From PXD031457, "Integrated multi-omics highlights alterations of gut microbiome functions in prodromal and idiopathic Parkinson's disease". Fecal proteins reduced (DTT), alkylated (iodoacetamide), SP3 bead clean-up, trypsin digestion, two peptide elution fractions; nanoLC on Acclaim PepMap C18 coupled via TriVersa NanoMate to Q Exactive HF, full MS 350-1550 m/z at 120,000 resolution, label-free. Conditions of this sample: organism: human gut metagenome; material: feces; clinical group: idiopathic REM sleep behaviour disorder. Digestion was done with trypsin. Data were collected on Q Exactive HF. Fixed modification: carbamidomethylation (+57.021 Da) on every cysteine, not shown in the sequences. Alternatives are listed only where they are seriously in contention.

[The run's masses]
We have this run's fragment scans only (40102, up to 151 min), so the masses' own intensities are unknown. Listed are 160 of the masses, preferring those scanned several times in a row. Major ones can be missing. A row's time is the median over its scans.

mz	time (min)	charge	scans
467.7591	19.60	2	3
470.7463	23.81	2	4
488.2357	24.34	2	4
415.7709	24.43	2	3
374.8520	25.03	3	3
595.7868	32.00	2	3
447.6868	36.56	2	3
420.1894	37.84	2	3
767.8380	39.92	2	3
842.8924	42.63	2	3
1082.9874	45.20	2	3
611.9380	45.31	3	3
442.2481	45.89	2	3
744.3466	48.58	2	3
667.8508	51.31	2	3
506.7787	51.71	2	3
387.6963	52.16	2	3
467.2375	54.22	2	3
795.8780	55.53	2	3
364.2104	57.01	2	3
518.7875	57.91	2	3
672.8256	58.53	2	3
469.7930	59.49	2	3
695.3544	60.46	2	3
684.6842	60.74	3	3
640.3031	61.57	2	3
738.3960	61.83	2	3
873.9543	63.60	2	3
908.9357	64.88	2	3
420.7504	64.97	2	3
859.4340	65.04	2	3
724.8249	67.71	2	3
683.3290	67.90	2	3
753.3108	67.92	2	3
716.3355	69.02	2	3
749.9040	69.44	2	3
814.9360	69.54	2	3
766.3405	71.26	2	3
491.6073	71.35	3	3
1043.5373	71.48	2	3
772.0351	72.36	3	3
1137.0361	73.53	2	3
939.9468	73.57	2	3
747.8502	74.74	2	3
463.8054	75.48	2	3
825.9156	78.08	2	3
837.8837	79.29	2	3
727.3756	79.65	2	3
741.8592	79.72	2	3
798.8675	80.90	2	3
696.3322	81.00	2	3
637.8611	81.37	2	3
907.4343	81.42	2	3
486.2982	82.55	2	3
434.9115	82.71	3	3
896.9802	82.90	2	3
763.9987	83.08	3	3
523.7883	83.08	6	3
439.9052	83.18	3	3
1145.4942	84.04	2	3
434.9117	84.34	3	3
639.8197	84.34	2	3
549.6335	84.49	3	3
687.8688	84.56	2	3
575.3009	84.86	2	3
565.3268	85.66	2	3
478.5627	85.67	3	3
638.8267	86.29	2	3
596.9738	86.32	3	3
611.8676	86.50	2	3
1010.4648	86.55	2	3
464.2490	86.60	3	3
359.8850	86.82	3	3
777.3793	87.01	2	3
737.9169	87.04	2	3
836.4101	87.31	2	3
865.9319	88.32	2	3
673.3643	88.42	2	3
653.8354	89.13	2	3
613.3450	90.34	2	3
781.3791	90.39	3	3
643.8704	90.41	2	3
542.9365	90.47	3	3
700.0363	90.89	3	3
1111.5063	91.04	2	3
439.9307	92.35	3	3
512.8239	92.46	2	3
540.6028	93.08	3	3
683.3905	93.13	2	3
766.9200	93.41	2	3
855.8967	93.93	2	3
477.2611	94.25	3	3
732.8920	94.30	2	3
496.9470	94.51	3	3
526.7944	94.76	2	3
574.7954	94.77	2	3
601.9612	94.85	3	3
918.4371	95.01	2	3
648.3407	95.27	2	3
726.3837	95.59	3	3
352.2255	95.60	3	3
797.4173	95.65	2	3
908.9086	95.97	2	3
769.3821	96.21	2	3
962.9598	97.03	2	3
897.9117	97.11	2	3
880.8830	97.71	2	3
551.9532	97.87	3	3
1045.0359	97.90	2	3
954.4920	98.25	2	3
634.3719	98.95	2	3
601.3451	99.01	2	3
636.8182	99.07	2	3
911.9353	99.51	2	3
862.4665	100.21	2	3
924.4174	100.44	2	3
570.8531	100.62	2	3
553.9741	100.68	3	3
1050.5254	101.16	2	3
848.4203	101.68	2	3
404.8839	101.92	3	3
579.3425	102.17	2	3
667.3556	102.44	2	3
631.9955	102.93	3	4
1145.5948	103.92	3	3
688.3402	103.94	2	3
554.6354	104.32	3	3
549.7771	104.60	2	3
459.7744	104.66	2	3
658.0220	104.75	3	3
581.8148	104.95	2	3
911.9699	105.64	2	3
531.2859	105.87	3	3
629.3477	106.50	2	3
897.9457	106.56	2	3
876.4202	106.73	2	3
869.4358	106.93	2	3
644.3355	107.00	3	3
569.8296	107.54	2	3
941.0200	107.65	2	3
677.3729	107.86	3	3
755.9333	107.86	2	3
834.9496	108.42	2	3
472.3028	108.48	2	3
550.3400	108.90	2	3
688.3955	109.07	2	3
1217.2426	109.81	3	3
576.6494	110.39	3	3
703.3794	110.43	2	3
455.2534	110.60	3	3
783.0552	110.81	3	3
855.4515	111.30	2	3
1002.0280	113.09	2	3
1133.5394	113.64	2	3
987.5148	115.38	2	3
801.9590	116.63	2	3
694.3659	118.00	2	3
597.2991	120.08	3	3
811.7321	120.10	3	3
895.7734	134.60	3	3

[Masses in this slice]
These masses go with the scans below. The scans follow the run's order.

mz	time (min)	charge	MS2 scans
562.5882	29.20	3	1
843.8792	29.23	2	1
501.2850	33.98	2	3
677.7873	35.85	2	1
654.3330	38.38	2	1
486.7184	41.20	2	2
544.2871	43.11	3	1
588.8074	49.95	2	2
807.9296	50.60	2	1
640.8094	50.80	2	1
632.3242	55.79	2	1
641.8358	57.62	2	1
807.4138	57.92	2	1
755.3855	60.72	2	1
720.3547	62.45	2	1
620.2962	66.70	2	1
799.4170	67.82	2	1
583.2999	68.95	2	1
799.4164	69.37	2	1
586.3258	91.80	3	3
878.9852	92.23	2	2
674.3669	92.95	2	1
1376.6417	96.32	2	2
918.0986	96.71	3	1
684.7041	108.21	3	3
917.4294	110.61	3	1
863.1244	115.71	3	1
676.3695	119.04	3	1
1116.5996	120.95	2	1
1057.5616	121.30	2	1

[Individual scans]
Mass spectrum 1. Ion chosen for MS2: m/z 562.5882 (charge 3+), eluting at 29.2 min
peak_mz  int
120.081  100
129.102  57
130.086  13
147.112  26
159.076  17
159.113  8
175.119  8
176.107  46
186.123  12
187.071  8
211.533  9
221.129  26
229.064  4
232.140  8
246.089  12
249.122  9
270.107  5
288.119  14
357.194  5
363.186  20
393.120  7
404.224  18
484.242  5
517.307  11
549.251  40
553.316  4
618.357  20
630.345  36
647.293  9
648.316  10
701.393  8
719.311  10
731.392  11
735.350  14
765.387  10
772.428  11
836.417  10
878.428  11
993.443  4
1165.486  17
Peptide candidates: {"FTSGKGDEESVGESEK": 0.99}
Fragment assignments: imm. F at 120.081; y1-18 at 129.102; y1-17 at 130.086; y1 at 147.112; int(GE-28) at 159.076; int(GK) at 186.123; int(GE) at 187.071; a2 at 221.129; b2 at 249.122; y3 at 363.186; y5 at 549.251; y12(2+) at 647.293; y6 at 648.316; y14(2+) at 719.311; y7 at 735.350; y9 at 993.443; y11 at 1165.486

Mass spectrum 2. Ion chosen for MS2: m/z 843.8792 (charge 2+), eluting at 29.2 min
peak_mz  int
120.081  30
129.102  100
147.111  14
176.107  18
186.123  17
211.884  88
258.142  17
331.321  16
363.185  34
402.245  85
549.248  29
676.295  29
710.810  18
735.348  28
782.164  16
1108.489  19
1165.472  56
Peptide candidates: {"FTSGKGDEESVGESEK via the M+1 peak": 0.90}
Fragment assignments: imm. F at 120.081; y1-18 at 129.102; y1 at 147.111; int(GK) at 186.123; y2-18 at 258.142; y3 at 363.185; y5 at 549.248; b7-17 at 676.295; y7 at 735.348; y11 at 1165.472

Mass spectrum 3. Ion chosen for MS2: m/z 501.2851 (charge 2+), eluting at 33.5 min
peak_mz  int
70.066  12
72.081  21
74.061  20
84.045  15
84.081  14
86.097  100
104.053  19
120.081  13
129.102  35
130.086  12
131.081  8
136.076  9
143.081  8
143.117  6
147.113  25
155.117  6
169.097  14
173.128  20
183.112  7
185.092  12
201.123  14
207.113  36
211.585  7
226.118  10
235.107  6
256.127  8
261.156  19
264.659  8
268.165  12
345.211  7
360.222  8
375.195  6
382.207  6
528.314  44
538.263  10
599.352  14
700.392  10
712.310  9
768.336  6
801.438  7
Peptide candidates: {"LSTTAPAVNK": 0.99}
Fragment assignments: imm. P at 70.066; imm. V at 72.081; imm. T at 74.061; imm. K-17 at 84.081; imm. L/I at 86.097; y1-18 at 129.102; y1-17 at 130.086; y1 at 147.113; int(AP) at 169.097; a2 at 173.128; b2-18 at 183.112; b2 at 201.123; y2 at 261.156; y5(2+) at 264.659; int(PAV) at 268.165; y3 at 360.222; int(PAVN) at 382.207; y5 at 528.314; y6 at 599.352; y7 at 700.392; y8 at 801.438

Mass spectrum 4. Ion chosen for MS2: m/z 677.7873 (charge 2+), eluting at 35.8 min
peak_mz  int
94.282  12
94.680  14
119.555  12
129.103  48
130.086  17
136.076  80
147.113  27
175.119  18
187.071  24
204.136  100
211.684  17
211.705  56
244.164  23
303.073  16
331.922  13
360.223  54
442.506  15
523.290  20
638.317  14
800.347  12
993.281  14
Peptide candidates: {"ADNNGNMDYGVGK": 0.95}
Fragment assignments: y1-18 at 129.103; y1-17 at 130.086; imm. Y at 136.076; y1 at 147.113; b2 at 187.071; y2 at 204.136; y4 at 360.223; y5 at 523.290; y6 at 638.317

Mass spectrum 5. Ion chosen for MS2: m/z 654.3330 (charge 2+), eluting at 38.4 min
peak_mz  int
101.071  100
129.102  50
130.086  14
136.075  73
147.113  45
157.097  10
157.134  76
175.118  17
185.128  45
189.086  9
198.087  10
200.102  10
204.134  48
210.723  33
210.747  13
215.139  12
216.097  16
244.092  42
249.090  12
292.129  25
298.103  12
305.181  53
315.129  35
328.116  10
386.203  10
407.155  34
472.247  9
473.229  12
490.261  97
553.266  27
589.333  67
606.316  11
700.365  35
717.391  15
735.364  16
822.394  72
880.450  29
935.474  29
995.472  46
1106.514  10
Peptide candidates: {"LAQDYQVGQTGK": 0.99}
Fragment assignments: imm. Q at 101.071; y1-18 at 129.102; y1-17 at 130.086; imm. Y at 136.075; y1 at 147.113; int(VG) at 157.097; a2 at 157.134; b2 at 185.128; int(AQ) at 200.102; y2 at 204.134; int(QD-28) at 216.097; int(QD) at 244.092; int(YQ) at 292.129; y3 at 305.181; int(AQD) at 315.129; int(VGQT) at 386.203; int(QDY) at 407.155; y5-18 at 472.247; y5 at 490.261; y10-18(2+) at 553.266; y6 at 589.333; y7-17 at 700.365; y7 at 717.391; y8 at 880.450; y9 at 995.472; y10-17 at 1106.514

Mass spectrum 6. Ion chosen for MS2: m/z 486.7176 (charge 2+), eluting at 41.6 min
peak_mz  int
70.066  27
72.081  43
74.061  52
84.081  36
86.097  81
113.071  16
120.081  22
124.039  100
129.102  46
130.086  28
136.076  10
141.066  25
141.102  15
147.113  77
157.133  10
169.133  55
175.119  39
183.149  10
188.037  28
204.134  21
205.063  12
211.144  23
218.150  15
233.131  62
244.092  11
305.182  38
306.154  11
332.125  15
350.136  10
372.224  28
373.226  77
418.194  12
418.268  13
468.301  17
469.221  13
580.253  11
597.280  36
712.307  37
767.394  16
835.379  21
Peptide candidates: {"M(ox)IDQYMR": 0.95}
Fragment assignments: imm. L/I at 86.097; imm. Y at 136.076; y1 at 175.119; a2 at 233.131; y3 at 469.221; y4-17 at 580.253; y4 at 597.280; y5 at 712.307

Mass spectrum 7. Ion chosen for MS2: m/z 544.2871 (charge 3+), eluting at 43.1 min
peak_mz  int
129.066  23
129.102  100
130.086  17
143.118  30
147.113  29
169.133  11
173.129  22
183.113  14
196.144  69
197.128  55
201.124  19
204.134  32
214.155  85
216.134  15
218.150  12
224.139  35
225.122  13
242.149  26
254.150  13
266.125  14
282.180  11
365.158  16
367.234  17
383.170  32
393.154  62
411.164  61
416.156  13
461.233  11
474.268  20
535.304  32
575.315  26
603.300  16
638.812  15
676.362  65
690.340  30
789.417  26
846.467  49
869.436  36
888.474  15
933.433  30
Peptide candidates: {"QIIAGSKPM(ox)VEGAEGK": 0.90}
Fragment assignments: y1-18 at 129.102; y1-17 at 130.086; y1 at 147.113; y2 at 204.134; a2 at 214.155; b2-18 at 224.139; b2-17 at 225.122; b2 at 242.149; y5 at 461.233; y12(2+) at 603.300; y13(2+) at 638.812; y9-64 at 869.436; y9 at 933.433

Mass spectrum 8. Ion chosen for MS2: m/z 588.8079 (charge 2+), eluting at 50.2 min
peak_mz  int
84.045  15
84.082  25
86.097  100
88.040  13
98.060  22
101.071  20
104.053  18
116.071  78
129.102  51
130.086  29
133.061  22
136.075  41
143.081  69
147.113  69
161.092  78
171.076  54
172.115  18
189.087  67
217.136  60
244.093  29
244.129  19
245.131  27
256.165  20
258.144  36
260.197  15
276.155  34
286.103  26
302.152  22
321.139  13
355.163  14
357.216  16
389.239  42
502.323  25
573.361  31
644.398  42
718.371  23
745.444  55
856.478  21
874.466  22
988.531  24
Peptide candidates: {"STDQTAALLEK": 0.99}
Fragment assignments: imm. E-18 at 84.045; imm. K-17 at 84.082; imm. L/I at 86.097; imm. D at 88.040; imm. Q at 101.071; y1-18 at 129.102; y1-17 at 130.086; int(AA) at 143.081; y1 at 147.113; a2 at 161.092; b2-18 at 171.076; b2 at 189.087; int(DQ) at 244.093; int(TAA) at 244.129; int(AAL) at 256.165; y2-18 at 258.144; y2 at 276.155; b3-18 at 286.103; int(TAAL) at 357.216; y3 at 389.239; y4 at 502.323; y5 at 573.361; y6 at 644.398; y7 at 745.444; y8-17 at 856.478; y9 at 988.531

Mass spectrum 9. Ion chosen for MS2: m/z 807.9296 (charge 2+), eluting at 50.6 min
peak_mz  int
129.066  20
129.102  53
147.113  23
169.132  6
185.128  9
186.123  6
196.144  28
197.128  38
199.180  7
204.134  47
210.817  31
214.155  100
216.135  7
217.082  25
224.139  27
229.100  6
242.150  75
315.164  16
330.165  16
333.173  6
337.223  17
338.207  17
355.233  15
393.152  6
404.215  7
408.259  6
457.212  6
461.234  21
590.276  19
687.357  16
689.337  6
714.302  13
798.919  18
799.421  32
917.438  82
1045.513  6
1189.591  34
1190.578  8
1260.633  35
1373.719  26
Compared with scan 7, this peptide measures about 15.99 Da lighter. Recurring here: scan 7's b2, y1, y2 and y5. Shifted by that mass: scan 7's y9 to 917.438.
Peptide candidates: {"QIIAGSKPMVEGAEGK": 0.99}
Fragment assignments: int(AG) at 129.066; y1-18 at 129.102; y1 at 147.113; int(IA) at 185.128; y2-18 at 186.123; y2 at 204.134; a2 at 214.155; int(SK) at 216.135; b2-18 at 224.139; int(PM) at 229.100; b2 at 242.150; y3-18 at 315.164; y3 at 333.173; b3-18 at 337.223; b3-17 at 338.207; b3 at 355.233; y4 at 404.215; b4-18 at 408.259; int(PMVE) at 457.212; y5 at 461.234; y6 at 590.276; y14(2+) at 687.357; y7 at 689.337; p-18(2+) at 798.919; p-17(2+) at 799.421; y9 at 917.438; y12 at 1189.591; y13 at 1260.633; y14 at 1373.719

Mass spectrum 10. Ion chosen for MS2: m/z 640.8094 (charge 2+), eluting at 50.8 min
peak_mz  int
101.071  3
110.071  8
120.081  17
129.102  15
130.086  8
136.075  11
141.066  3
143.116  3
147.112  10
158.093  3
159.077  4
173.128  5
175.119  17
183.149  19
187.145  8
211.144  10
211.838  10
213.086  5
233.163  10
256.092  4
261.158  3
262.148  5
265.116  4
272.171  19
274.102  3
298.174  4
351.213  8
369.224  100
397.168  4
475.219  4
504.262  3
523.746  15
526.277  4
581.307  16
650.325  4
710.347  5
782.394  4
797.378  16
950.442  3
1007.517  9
Peptide candidates: {"ASDPLSEPDPPR": 0.99}
Fragment assignments: b2-18 at 141.066; y1-17 at 158.093; b2 at 159.077; y1 at 175.119; int(PL-28) at 183.149; int(PL) at 211.144; int(DP) at 213.086; b3-18 at 256.092; y2 at 272.171; b3 at 274.102; int(PLS) at 298.174; y3-18 at 351.213; y3 at 369.224; y9(2+) at 504.262; y5 at 581.307; y6 at 710.347; y9 at 1007.517

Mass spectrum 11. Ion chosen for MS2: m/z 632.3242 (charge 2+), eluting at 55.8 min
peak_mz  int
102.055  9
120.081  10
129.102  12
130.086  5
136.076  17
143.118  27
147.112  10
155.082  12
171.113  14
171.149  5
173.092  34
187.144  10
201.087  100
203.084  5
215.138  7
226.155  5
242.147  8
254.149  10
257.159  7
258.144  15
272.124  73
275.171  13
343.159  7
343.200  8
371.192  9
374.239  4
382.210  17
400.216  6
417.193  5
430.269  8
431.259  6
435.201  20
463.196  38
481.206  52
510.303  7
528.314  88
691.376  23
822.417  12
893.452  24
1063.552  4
Peptide candidates: {"AEAVAMYPGVQK": 0.99}
Fragment assignments: imm. E at 102.055; y1-18 at 129.102; y1-17 at 130.086; imm. Y at 136.076; int(AV-28) at 143.118; y1 at 147.112; int(PG) at 155.082; int(AV) at 171.113; a2 at 173.092; b2 at 201.087; int(AM) at 203.084; int(PGV) at 254.149; y2-18 at 257.159; y2-17 at 258.144; b3 at 272.124; y2 at 275.171; b4 at 371.192; y3 at 374.239; int(PGVQ) at 382.210; y4 at 431.259; y5 at 528.314; y6 at 691.376; y7 at 822.417; y8 at 893.452; y10 at 1063.552

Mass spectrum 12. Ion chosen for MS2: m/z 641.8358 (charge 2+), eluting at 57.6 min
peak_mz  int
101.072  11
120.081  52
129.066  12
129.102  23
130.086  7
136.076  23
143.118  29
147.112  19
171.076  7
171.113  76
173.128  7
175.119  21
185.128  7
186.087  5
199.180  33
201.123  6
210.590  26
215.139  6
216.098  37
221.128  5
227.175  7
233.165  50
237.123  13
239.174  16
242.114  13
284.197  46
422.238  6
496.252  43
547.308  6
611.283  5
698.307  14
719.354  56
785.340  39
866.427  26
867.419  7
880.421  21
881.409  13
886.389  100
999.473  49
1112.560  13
Peptide candidates: {"VAIITSSDTGYR": 0.99}
Fragment assignments: imm. Y at 136.076; a2 at 143.118; b2 at 171.113; y1 at 175.119; int(AI) at 185.128; int(II-28) at 199.180; int(IT) at 215.139; int(II) at 227.175; b3 at 284.197; y4 at 496.252; y5 at 611.283; y6 at 698.307; y7 at 785.340; y8 at 886.389; y9 at 999.473; y10 at 1112.560

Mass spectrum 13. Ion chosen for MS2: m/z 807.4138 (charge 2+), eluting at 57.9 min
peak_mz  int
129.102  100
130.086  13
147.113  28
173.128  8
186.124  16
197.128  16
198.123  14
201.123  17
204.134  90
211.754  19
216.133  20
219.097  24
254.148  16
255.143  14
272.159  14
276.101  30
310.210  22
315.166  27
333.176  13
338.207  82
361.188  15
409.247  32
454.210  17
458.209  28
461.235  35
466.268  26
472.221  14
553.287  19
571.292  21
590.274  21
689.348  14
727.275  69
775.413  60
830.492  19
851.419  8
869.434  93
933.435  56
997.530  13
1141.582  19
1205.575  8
Compared with scan 7, this peptide measures about 17.03 Da lighter. The peaks in common include scan 7's y1, y2, y5 and y9.
Peptide candidates: {"(pyro)-QIIAGSKPM(ox)VEGAEGK": 0.99}
Fragment assignments: y1-18 at 129.102; y1-17 at 130.086; y1 at 147.113; y2-18 at 186.124; a2 at 197.128; int(SK-18) at 198.123; y2 at 204.134; int(SK) at 216.133; a3 at 310.210; y3-18 at 315.166; y3 at 333.176; b3 at 338.207; b4 at 409.247; y5 at 461.235; b5 at 466.268; y6 at 590.274; y7 at 689.348; p-64(2+) at 775.413; y9-64 at 869.434; y9 at 933.435; y10-64 at 997.530; y12-64 at 1141.582; y12 at 1205.575

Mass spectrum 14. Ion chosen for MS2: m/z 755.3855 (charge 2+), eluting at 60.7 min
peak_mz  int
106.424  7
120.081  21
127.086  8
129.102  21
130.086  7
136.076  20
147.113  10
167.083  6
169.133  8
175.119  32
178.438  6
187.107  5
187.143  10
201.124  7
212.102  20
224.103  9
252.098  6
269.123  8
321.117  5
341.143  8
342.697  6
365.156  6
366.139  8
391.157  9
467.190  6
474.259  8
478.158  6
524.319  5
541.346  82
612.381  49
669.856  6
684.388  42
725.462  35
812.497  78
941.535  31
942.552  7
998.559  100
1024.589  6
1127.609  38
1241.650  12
Peptide candidates: {"NGPNEGESLAPVAAAL": 0.40}
Fragment assignments: int(SL) at 201.124; b3-17 at 252.098; b3 at 269.123; b4-18 at 365.156; b4-17 at 366.139; y6 at 541.346; y7 at 612.381; y8 at 725.462; y9 at 812.497; y10 at 941.535; y11 at 998.559; y12 at 1127.609; y13 at 1241.650

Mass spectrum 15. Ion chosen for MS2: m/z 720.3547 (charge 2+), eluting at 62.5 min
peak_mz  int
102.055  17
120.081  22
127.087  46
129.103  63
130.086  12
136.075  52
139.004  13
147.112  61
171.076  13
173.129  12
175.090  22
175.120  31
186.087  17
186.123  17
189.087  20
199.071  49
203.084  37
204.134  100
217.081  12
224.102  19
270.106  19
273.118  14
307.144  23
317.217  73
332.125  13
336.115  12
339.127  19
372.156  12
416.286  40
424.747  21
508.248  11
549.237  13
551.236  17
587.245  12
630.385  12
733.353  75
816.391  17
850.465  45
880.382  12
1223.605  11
Peptide candidates: {"ESANSTGYDVVLGK": 0.99}
Fragment assignments: a1 at 102.055; y1-18 at 129.103; y1-17 at 130.086; imm. Y at 136.075; y1 at 147.112; int(AN) at 186.087; y2-18 at 186.123; a2 at 189.087; b2-18 at 199.071; y2 at 204.134; b2 at 217.081; b3-18 at 270.106; int(SAN) at 273.118; y3 at 317.217; int(GYD) at 336.115; y4 at 416.286; y6 at 630.385; y8 at 850.465

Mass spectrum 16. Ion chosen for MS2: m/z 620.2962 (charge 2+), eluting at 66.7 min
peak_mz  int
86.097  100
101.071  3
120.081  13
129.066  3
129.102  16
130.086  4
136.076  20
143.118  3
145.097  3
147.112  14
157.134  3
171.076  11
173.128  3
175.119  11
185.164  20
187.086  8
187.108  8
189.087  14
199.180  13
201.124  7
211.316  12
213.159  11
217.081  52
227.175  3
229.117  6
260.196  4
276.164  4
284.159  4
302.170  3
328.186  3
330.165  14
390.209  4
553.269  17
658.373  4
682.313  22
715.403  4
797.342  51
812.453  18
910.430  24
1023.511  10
Peptide candidates: {"TDLLDEYNTR": 0.99}
Fragment assignments: imm. L/I at 86.097; imm. Y at 136.076; y1 at 175.119; a2 at 189.087; int(LL-28) at 199.180; int(DL-28) at 201.124; b2 at 217.081; int(LL) at 227.175; int(DL) at 229.117; y2 at 276.164; a3 at 302.170; b3 at 330.165; y3 at 390.209; y4 at 553.269; y5 at 682.313; y6 at 797.342; y7 at 910.430; y8 at 1023.511
Looks chimeric with: VLDTPGPVSDLK, 2+, precursor 620.84. Ions: y1 at 147.112; b2 at 213.159; y2 at 260.196; b3 at 328.186; y6 at 658.373; y7 at 715.403; y8 at 812.453

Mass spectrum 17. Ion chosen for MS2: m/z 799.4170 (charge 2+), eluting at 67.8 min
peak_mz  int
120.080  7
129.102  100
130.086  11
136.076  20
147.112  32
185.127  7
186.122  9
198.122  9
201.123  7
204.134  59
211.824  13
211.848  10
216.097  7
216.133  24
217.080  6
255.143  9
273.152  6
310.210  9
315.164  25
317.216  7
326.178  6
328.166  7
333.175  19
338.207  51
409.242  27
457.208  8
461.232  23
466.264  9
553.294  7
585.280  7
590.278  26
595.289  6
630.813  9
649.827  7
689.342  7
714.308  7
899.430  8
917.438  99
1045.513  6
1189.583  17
Relative to scan 13, this peptide measures about 15.99 Da lighter. Shared peaks include that scan's b4, b5, y1, y2, y3, y5, y6 and y7. Shifted by that mass: scan 13's y9 to 917.438, y12 to 1189.583.
Peptide candidates: {"(pyro)-QIIAGSKPMVEGAEGK": 0.99}
Fragment assignments: y1-18 at 129.102; y1-17 at 130.086; y1 at 147.112; int(IA) at 185.127; y2-18 at 186.122; int(SK-18) at 198.122; y2 at 204.134; int(AGS) at 216.097; int(SK) at 216.133; int(GSK-18) at 255.143; int(GSK) at 273.152; a3 at 310.210; y3-18 at 315.164; int(PMV) at 328.166; y3 at 333.175; b3 at 338.207; b4 at 409.242; int(PMVE) at 457.208; y5 at 461.232; b5 at 466.264; b6 at 553.294; y6 at 590.278; y12(2+) at 595.289; y13(2+) at 630.813; y7 at 689.342; y9-18 at 899.430; y9 at 917.438; y12 at 1189.583

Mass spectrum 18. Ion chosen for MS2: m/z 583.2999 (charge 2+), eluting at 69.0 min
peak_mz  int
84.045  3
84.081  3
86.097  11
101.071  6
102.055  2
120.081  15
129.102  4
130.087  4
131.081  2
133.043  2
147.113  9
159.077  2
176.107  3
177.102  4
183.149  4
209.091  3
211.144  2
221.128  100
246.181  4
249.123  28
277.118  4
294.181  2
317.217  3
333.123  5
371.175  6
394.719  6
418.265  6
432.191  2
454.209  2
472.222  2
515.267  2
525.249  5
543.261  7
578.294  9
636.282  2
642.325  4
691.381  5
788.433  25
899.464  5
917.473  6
Peptide candidates: {"TFEPLCTAVK": 0.99}
Fragment assignments: imm. E-18 at 84.045; imm. K-17 at 84.081; imm. L/I at 86.097; imm. E at 102.055; imm. F at 120.081; y1-18 at 129.102; y1-17 at 130.087; imm. C(cam) at 133.043; y1 at 147.113; int(PL-28) at 183.149; int(PL) at 211.144; a2 at 221.128; y2 at 246.181; b2 at 249.123; int(FE) at 277.118; y3 at 317.217; int(CTA) at 333.123; int(PLC) at 371.175; y7(2+) at 394.719; y4 at 418.265; int(CTAV) at 432.191; int(PLCT) at 472.222; int(PLCTA) at 543.261; y5 at 578.294; int(PLCTAV) at 642.325; y6 at 691.381; y7 at 788.433; y8-18 at 899.464; y8 at 917.473

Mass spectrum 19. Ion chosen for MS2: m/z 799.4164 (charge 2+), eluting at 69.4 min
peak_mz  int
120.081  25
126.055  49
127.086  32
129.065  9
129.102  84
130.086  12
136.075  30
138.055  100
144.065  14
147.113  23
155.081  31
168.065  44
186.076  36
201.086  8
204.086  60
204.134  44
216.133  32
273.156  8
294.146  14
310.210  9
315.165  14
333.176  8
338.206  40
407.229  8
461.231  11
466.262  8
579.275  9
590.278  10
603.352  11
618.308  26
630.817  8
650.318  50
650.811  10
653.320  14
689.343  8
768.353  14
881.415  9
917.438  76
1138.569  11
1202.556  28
Same precursor as scan 17, but 2 min later. Shared peaks include that scan's y1, y2, y3, y5, y6, y7, y9 and y13(2+).
Peptide candidates: {"(pyro)-QIIAGSKPMVEGAEGK": 0.99}
Fragment assignments: y1-18 at 129.102; y1-17 at 130.086; y1 at 147.113; y2 at 204.134; int(GSK) at 273.156; a3 at 310.210; y3-18 at 315.165; y3 at 333.176; b3 at 338.206; y5 at 461.231; b5 at 466.262; y6 at 590.278; y13(2+) at 630.817; y7 at 689.343; y9 at 917.438

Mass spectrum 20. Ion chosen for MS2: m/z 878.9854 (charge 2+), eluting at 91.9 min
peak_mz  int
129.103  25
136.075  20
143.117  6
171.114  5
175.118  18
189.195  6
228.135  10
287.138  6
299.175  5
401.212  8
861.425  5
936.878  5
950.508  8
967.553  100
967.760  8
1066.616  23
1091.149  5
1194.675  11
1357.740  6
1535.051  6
Peptide candidates: {"IGGATYQVPIEVKPER": 0.99}
Fragment assignments: imm. Y at 136.075; a2 at 143.117; b2 at 171.114; y1 at 175.118; b3 at 228.135; y2-17 at 287.138; b4 at 299.175; y3 at 401.212; y8 at 967.553; y9 at 1066.616; y10 at 1194.675; y11 at 1357.740

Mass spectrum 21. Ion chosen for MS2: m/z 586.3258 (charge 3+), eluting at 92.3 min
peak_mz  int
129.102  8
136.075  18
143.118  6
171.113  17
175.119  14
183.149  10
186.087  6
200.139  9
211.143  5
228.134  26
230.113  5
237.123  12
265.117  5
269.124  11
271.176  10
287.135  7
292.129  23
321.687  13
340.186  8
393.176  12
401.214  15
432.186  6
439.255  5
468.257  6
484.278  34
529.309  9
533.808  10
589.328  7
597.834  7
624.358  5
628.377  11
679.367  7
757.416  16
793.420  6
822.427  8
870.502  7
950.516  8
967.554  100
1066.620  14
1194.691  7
The same neutral mass as scan 20, at another charge and at about the same time. The peaks in common include that scan's b2, b3, y1, y3, y8, y9 and y10.
Peptide candidates: {"IGGATYQVPIEVKPER": 0.99}
Fragment assignments: imm. Y at 136.075; a2 at 143.118; b2 at 171.113; y1 at 175.119; int(PI-28) at 183.149; int(GGA) at 186.087; a3 at 200.139; int(PI) at 211.143; b3 at 228.134; int(GAT) at 230.113; int(TY-28) at 237.123; int(TY) at 265.117; y2-17 at 287.135; int(YQ) at 292.129; int(PIE) at 340.186; int(TYQ) at 393.176; y3 at 401.214; int(VPIE) at 439.255; y8(2+) at 484.278; y4 at 529.309; y9(2+) at 533.808; y10-17(2+) at 589.328; y10(2+) at 597.834; y5 at 628.377; y11(2+) at 679.367; y6 at 757.416; y15(2+) at 822.427; y7 at 870.502; y8-17 at 950.516; y8 at 967.554; y9 at 1066.620; y10 at 1194.691

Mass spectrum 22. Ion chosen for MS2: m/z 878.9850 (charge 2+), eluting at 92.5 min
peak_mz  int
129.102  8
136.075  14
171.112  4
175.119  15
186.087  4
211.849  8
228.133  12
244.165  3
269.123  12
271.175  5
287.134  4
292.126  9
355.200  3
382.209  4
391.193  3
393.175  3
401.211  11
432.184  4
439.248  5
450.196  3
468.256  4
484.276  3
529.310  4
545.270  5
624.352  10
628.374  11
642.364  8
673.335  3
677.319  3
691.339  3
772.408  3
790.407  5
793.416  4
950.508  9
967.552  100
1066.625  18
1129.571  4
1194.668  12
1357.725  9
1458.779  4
The same neutral mass as scan 21, in a different charge state and at about the same time. Recurring here: that scan's y1, y3, y4, y5, y8, y8(2+), y9 and y10.
Peptide candidates: {"IGGATYQVPIEVKPER": 0.99}
Fragment assignments: imm. Y at 136.075; b2 at 171.112; y1 at 175.119; int(GGA) at 186.087; b3 at 228.133; y2-17 at 287.134; int(YQ) at 292.126; b5-18 at 382.209; int(YQV) at 391.193; int(TYQ) at 393.175; y3 at 401.211; y8(2+) at 484.276; y4 at 529.310; b6-18 at 545.270; y5 at 628.374; b7-18 at 673.335; b7 at 691.339; b8-18 at 772.408; b8 at 790.407; y8-17 at 950.508; y8 at 967.552; y9 at 1066.625; b11 at 1129.571; y10 at 1194.668; y11 at 1357.725; y12 at 1458.779

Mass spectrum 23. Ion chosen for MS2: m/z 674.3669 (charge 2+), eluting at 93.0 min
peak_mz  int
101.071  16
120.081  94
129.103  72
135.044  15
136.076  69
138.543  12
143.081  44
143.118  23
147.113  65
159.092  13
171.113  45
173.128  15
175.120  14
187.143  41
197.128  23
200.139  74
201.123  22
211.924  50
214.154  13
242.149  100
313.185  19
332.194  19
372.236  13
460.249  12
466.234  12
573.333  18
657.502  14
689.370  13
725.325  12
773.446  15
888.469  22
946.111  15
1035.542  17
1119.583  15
Peptide candidates: {"AAVAFDTVLQNAK": 0.99}
Fragment assignments: imm. Q at 101.071; imm. F at 120.081; y1-18 at 129.103; b2 at 143.081; int(AV-28) at 143.118; y1 at 147.113; int(AV) at 171.113; y2-18 at 200.139; y2-17 at 201.123; a3 at 214.154; b3 at 242.149; b4 at 313.185; y3 at 332.194; b5 at 460.249; y5 at 573.333; y7 at 773.446; b9 at 888.469; y9 at 1035.542

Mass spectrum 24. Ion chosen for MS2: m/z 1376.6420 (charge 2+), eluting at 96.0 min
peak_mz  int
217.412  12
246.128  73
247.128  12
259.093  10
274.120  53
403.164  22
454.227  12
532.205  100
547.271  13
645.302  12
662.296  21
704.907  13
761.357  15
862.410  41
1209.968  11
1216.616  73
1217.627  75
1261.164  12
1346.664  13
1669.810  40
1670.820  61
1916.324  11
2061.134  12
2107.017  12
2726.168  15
Peptide candidates: {"CIEEIGTYDPNLEPSAVTVDEEAAK via the M+2 peak": 0.90}
Fragment assignments: a2 at 246.128; int(EE) at 259.093; b2 at 274.120; b3 at 403.164; int(PNLE) at 454.227; b4 at 532.205; y5 at 547.271; b5 at 645.302; y6 at 662.296; y7 at 761.357; y8 at 862.410; y12 at 1216.616; y12 iso1 at 1217.627; y16 at 1669.810; y16 iso1 at 1670.820

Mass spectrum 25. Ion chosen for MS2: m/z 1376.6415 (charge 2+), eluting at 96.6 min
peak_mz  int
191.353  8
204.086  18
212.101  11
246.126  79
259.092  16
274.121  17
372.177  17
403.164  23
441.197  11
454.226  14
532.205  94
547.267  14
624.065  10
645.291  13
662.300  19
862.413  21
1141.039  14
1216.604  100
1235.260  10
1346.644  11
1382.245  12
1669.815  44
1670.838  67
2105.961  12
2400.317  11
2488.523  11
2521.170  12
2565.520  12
Peptide candidates: {"CIEEIGTYDPNLEPSAVTVDEEAAK via the M+2 peak": 0.90}
Fragment assignments: int(PN) at 212.101; a2 at 246.126; int(EE) at 259.092; b2 at 274.121; int(IEE) at 372.177; b3 at 403.164; int(PNLE) at 454.226; b4 at 532.205; y5 at 547.267; b5 at 645.291; y6 at 662.300; y8 at 862.413; y12 at 1216.604; y16 at 1669.815; y20 at 2105.961

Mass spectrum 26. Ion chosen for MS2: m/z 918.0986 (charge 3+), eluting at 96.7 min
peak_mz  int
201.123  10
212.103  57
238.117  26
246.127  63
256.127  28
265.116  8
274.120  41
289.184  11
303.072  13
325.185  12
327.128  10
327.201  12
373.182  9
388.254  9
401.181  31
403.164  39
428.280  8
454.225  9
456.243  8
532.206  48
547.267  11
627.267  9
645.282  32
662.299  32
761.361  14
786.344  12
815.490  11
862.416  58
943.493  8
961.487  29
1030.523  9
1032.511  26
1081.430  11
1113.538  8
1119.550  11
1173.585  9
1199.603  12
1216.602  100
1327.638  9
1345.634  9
Peptide candidates: {"CIEEIGTYDPNLEPSAVTVDEEAAK via the M+2 peak": 0.99}
Fragment assignments: y2-17 at 201.123; int(PN) at 212.103; int(PSA-18) at 238.117; a2 at 246.127; int(PSA) at 256.127; int(TY) at 265.116; b2 at 274.120; y3 at 289.184; int(PNL) at 325.185; int(DPN) at 327.128; b3 at 403.164; int(PNLE) at 454.225; int(PSAVT) at 456.243; b4 at 532.206; y5 at 547.267; b5-18 at 627.267; b5 at 645.282; y6 at 662.299; y7 at 761.361; y8 at 862.416; y9 at 961.487; y10 at 1032.511; b9 at 1081.430; y11 at 1119.550; y12 at 1216.602; y13-18 at 1327.638; y13 at 1345.634

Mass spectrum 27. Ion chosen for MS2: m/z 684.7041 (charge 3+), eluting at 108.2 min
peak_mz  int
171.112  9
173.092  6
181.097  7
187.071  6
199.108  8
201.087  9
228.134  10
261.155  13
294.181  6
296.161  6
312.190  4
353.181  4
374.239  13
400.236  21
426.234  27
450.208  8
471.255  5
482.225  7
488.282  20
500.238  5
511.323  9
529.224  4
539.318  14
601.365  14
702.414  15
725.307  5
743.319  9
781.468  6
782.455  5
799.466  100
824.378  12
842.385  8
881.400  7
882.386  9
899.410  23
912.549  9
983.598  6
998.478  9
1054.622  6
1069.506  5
Peptide candidates: {"EALGEENVGVAALPTINIGGK": 0.99}
Fragment assignments: int(LG) at 171.112; a2 at 173.092; int(PT-18) at 181.097; int(GE) at 187.071; int(PT) at 199.108; b2 at 201.087; int(IN) at 228.134; y3 at 261.155; int(LPT-18) at 294.181; b3-18 at 296.161; int(LPT) at 312.190; b4-18 at 353.181; y4 at 374.239; y8(2+) at 400.236; int(PTIN) at 426.234; y5-17 at 471.255; b5-18 at 482.225; y5 at 488.282; b5 at 500.238; int(PTINI) at 539.318; y6 at 601.365; y7 at 702.414; b7-18 at 725.307; b7 at 743.319; y8 at 799.466; b8-18 at 824.378; b8 at 842.385; b9-18 at 881.400; b9-17 at 882.386; b9 at 899.410; y9 at 912.549; b10 at 998.478; y11 at 1054.622; b11 at 1069.506

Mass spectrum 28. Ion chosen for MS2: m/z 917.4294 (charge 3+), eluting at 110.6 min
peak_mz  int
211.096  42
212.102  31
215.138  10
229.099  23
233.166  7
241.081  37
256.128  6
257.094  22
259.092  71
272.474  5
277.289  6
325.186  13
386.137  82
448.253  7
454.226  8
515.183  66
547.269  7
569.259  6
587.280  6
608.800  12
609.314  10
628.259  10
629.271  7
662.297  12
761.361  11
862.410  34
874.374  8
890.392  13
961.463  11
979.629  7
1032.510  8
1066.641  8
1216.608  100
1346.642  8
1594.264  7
Peptide candidates: {"CIEEIGTYDPNLEPSAVTVDEEAAK": 0.90}
Fragment assignments: int(PSA) at 256.128; int(PNL) at 325.186; int(PNLE) at 454.226; y5 at 547.269; y12(2+) at 608.800; y6 at 662.297; y7 at 761.361; y8 at 862.410; y9 at 961.463; y10 at 1032.510; y12 at 1216.608

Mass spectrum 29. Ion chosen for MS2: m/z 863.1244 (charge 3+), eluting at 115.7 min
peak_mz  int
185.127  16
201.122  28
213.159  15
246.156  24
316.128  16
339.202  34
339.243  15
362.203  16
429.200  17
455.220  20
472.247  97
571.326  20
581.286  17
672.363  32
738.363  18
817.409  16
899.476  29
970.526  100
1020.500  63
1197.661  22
Peptide candidates: {"LAVDYYGAPTPLQQVANITVPEAR via the M+1 peak": 0.90}
Fragment assignments: b2 at 185.127; int(TV) at 201.122; y2 at 246.156; int(PLQ) at 339.202; y4-17 at 455.220; y4 at 472.247; y5 at 571.326; y6 at 672.363; y8 at 899.476; y9 at 970.526; y11 at 1197.661

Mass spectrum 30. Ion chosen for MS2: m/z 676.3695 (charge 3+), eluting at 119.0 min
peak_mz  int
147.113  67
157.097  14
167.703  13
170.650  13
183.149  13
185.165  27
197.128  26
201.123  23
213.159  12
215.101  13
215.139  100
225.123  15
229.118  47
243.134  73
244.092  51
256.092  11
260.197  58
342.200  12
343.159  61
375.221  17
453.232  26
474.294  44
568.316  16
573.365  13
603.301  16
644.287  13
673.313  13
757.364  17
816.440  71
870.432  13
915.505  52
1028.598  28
Peptide candidates: {"EIIDASQLELVDQVVDIK": 0.99}
Fragment assignments: y1 at 147.113; int(LV-28) at 185.165; int(ID-28) at 201.123; int(LV) at 213.159; int(VD) at 215.101; a2 at 215.139; b2-18 at 225.123; int(ID) at 229.118; b2 at 243.134; int(DQ) at 244.092; y2 at 260.197; int(IID) at 342.200; int(VDQ) at 343.159; y3 at 375.221; b4-18 at 453.232; y4 at 474.294; y5 at 573.365; b7 at 757.364; y7 at 816.440; y8 at 915.505; y9 at 1028.598

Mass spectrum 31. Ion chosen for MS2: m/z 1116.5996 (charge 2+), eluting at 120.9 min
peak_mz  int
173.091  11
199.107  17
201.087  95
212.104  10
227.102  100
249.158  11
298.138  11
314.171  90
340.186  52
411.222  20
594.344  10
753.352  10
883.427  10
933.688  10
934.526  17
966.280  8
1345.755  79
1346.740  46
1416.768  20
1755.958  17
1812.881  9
Peptide candidates: {"AELYPEIAPNTVNNFISLVK": 0.90}
Fragment assignments: a2 at 173.091; int(PE-28) at 199.107; b2 at 201.087; int(PN) at 212.104; int(PE) at 227.102; b3 at 314.171; int(PEI) at 340.186; int(PEIA) at 411.222; y8 at 934.526; y12 at 1345.755; y13 at 1416.768; y16 at 1755.958

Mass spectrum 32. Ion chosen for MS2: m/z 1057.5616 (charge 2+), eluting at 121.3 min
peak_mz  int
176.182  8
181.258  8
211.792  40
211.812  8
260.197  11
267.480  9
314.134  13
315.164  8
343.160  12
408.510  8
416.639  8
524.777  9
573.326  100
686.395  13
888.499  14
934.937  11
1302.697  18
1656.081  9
Peptide candidates: {"VDAGVEQLTEALTTIPSEIK": 0.90}
Fragment assignments: y2 at 260.197; int(PSE) at 314.134; a4 at 315.164; b4 at 343.160; y5 at 573.326; y6 at 686.395; y8 at 888.499; y12 at 1302.697

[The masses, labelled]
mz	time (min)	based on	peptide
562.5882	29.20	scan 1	FTSGKGDEESVGESEK
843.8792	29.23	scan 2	FTSGKGDEESVGESEK via the M+1 peak
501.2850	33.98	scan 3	LSTTAPAVNK
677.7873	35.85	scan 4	ADNNGNMDYGVGK
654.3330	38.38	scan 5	LAQDYQVGQTGK
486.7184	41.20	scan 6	M(ox)IDQYMR
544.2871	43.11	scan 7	QIIAGSKPM(ox)VEGAEGK
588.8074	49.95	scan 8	STDQTAALLEK
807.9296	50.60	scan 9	QIIAGSKPMVEGAEGK
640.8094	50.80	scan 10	ASDPLSEPDPPR
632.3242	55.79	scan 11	AEAVAMYPGVQK
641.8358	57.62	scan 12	VAIITSSDTGYR
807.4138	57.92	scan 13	(pyro)-QIIAGSKPM(ox)VEGAEGK
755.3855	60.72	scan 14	NGPNEGESLAPVAAAL (only a guess)
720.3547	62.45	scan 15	ESANSTGYDVVLGK
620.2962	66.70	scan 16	TDLLDEYNTR
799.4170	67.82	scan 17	(pyro)-QIIAGSKPMVEGAEGK
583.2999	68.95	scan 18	TFEPLCTAVK
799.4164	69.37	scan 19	(pyro)-QIIAGSKPMVEGAEGK
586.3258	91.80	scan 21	IGGATYQVPIEVKPER
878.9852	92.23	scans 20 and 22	IGGATYQVPIEVKPER
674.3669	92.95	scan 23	AAVAFDTVLQNAK
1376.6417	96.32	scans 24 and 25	CIEEIGTYDPNLEPSAVTVDEEAAK via the M+2 peak
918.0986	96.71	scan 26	CIEEIGTYDPNLEPSAVTVDEEAAK via the M+2 peak
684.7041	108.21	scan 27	EALGEENVGVAALPTINIGGK
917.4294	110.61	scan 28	CIEEIGTYDPNLEPSAVTVDEEAAK
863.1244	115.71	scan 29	LAVDYYGAPTPLQQVANITVPEAR via the M+1 peak
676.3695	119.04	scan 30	EIIDASQLELVDQVVDIK
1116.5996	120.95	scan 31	AELYPEIAPNTVNNFISLVK
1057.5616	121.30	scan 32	VDAGVEQLTEALTTIPSEIK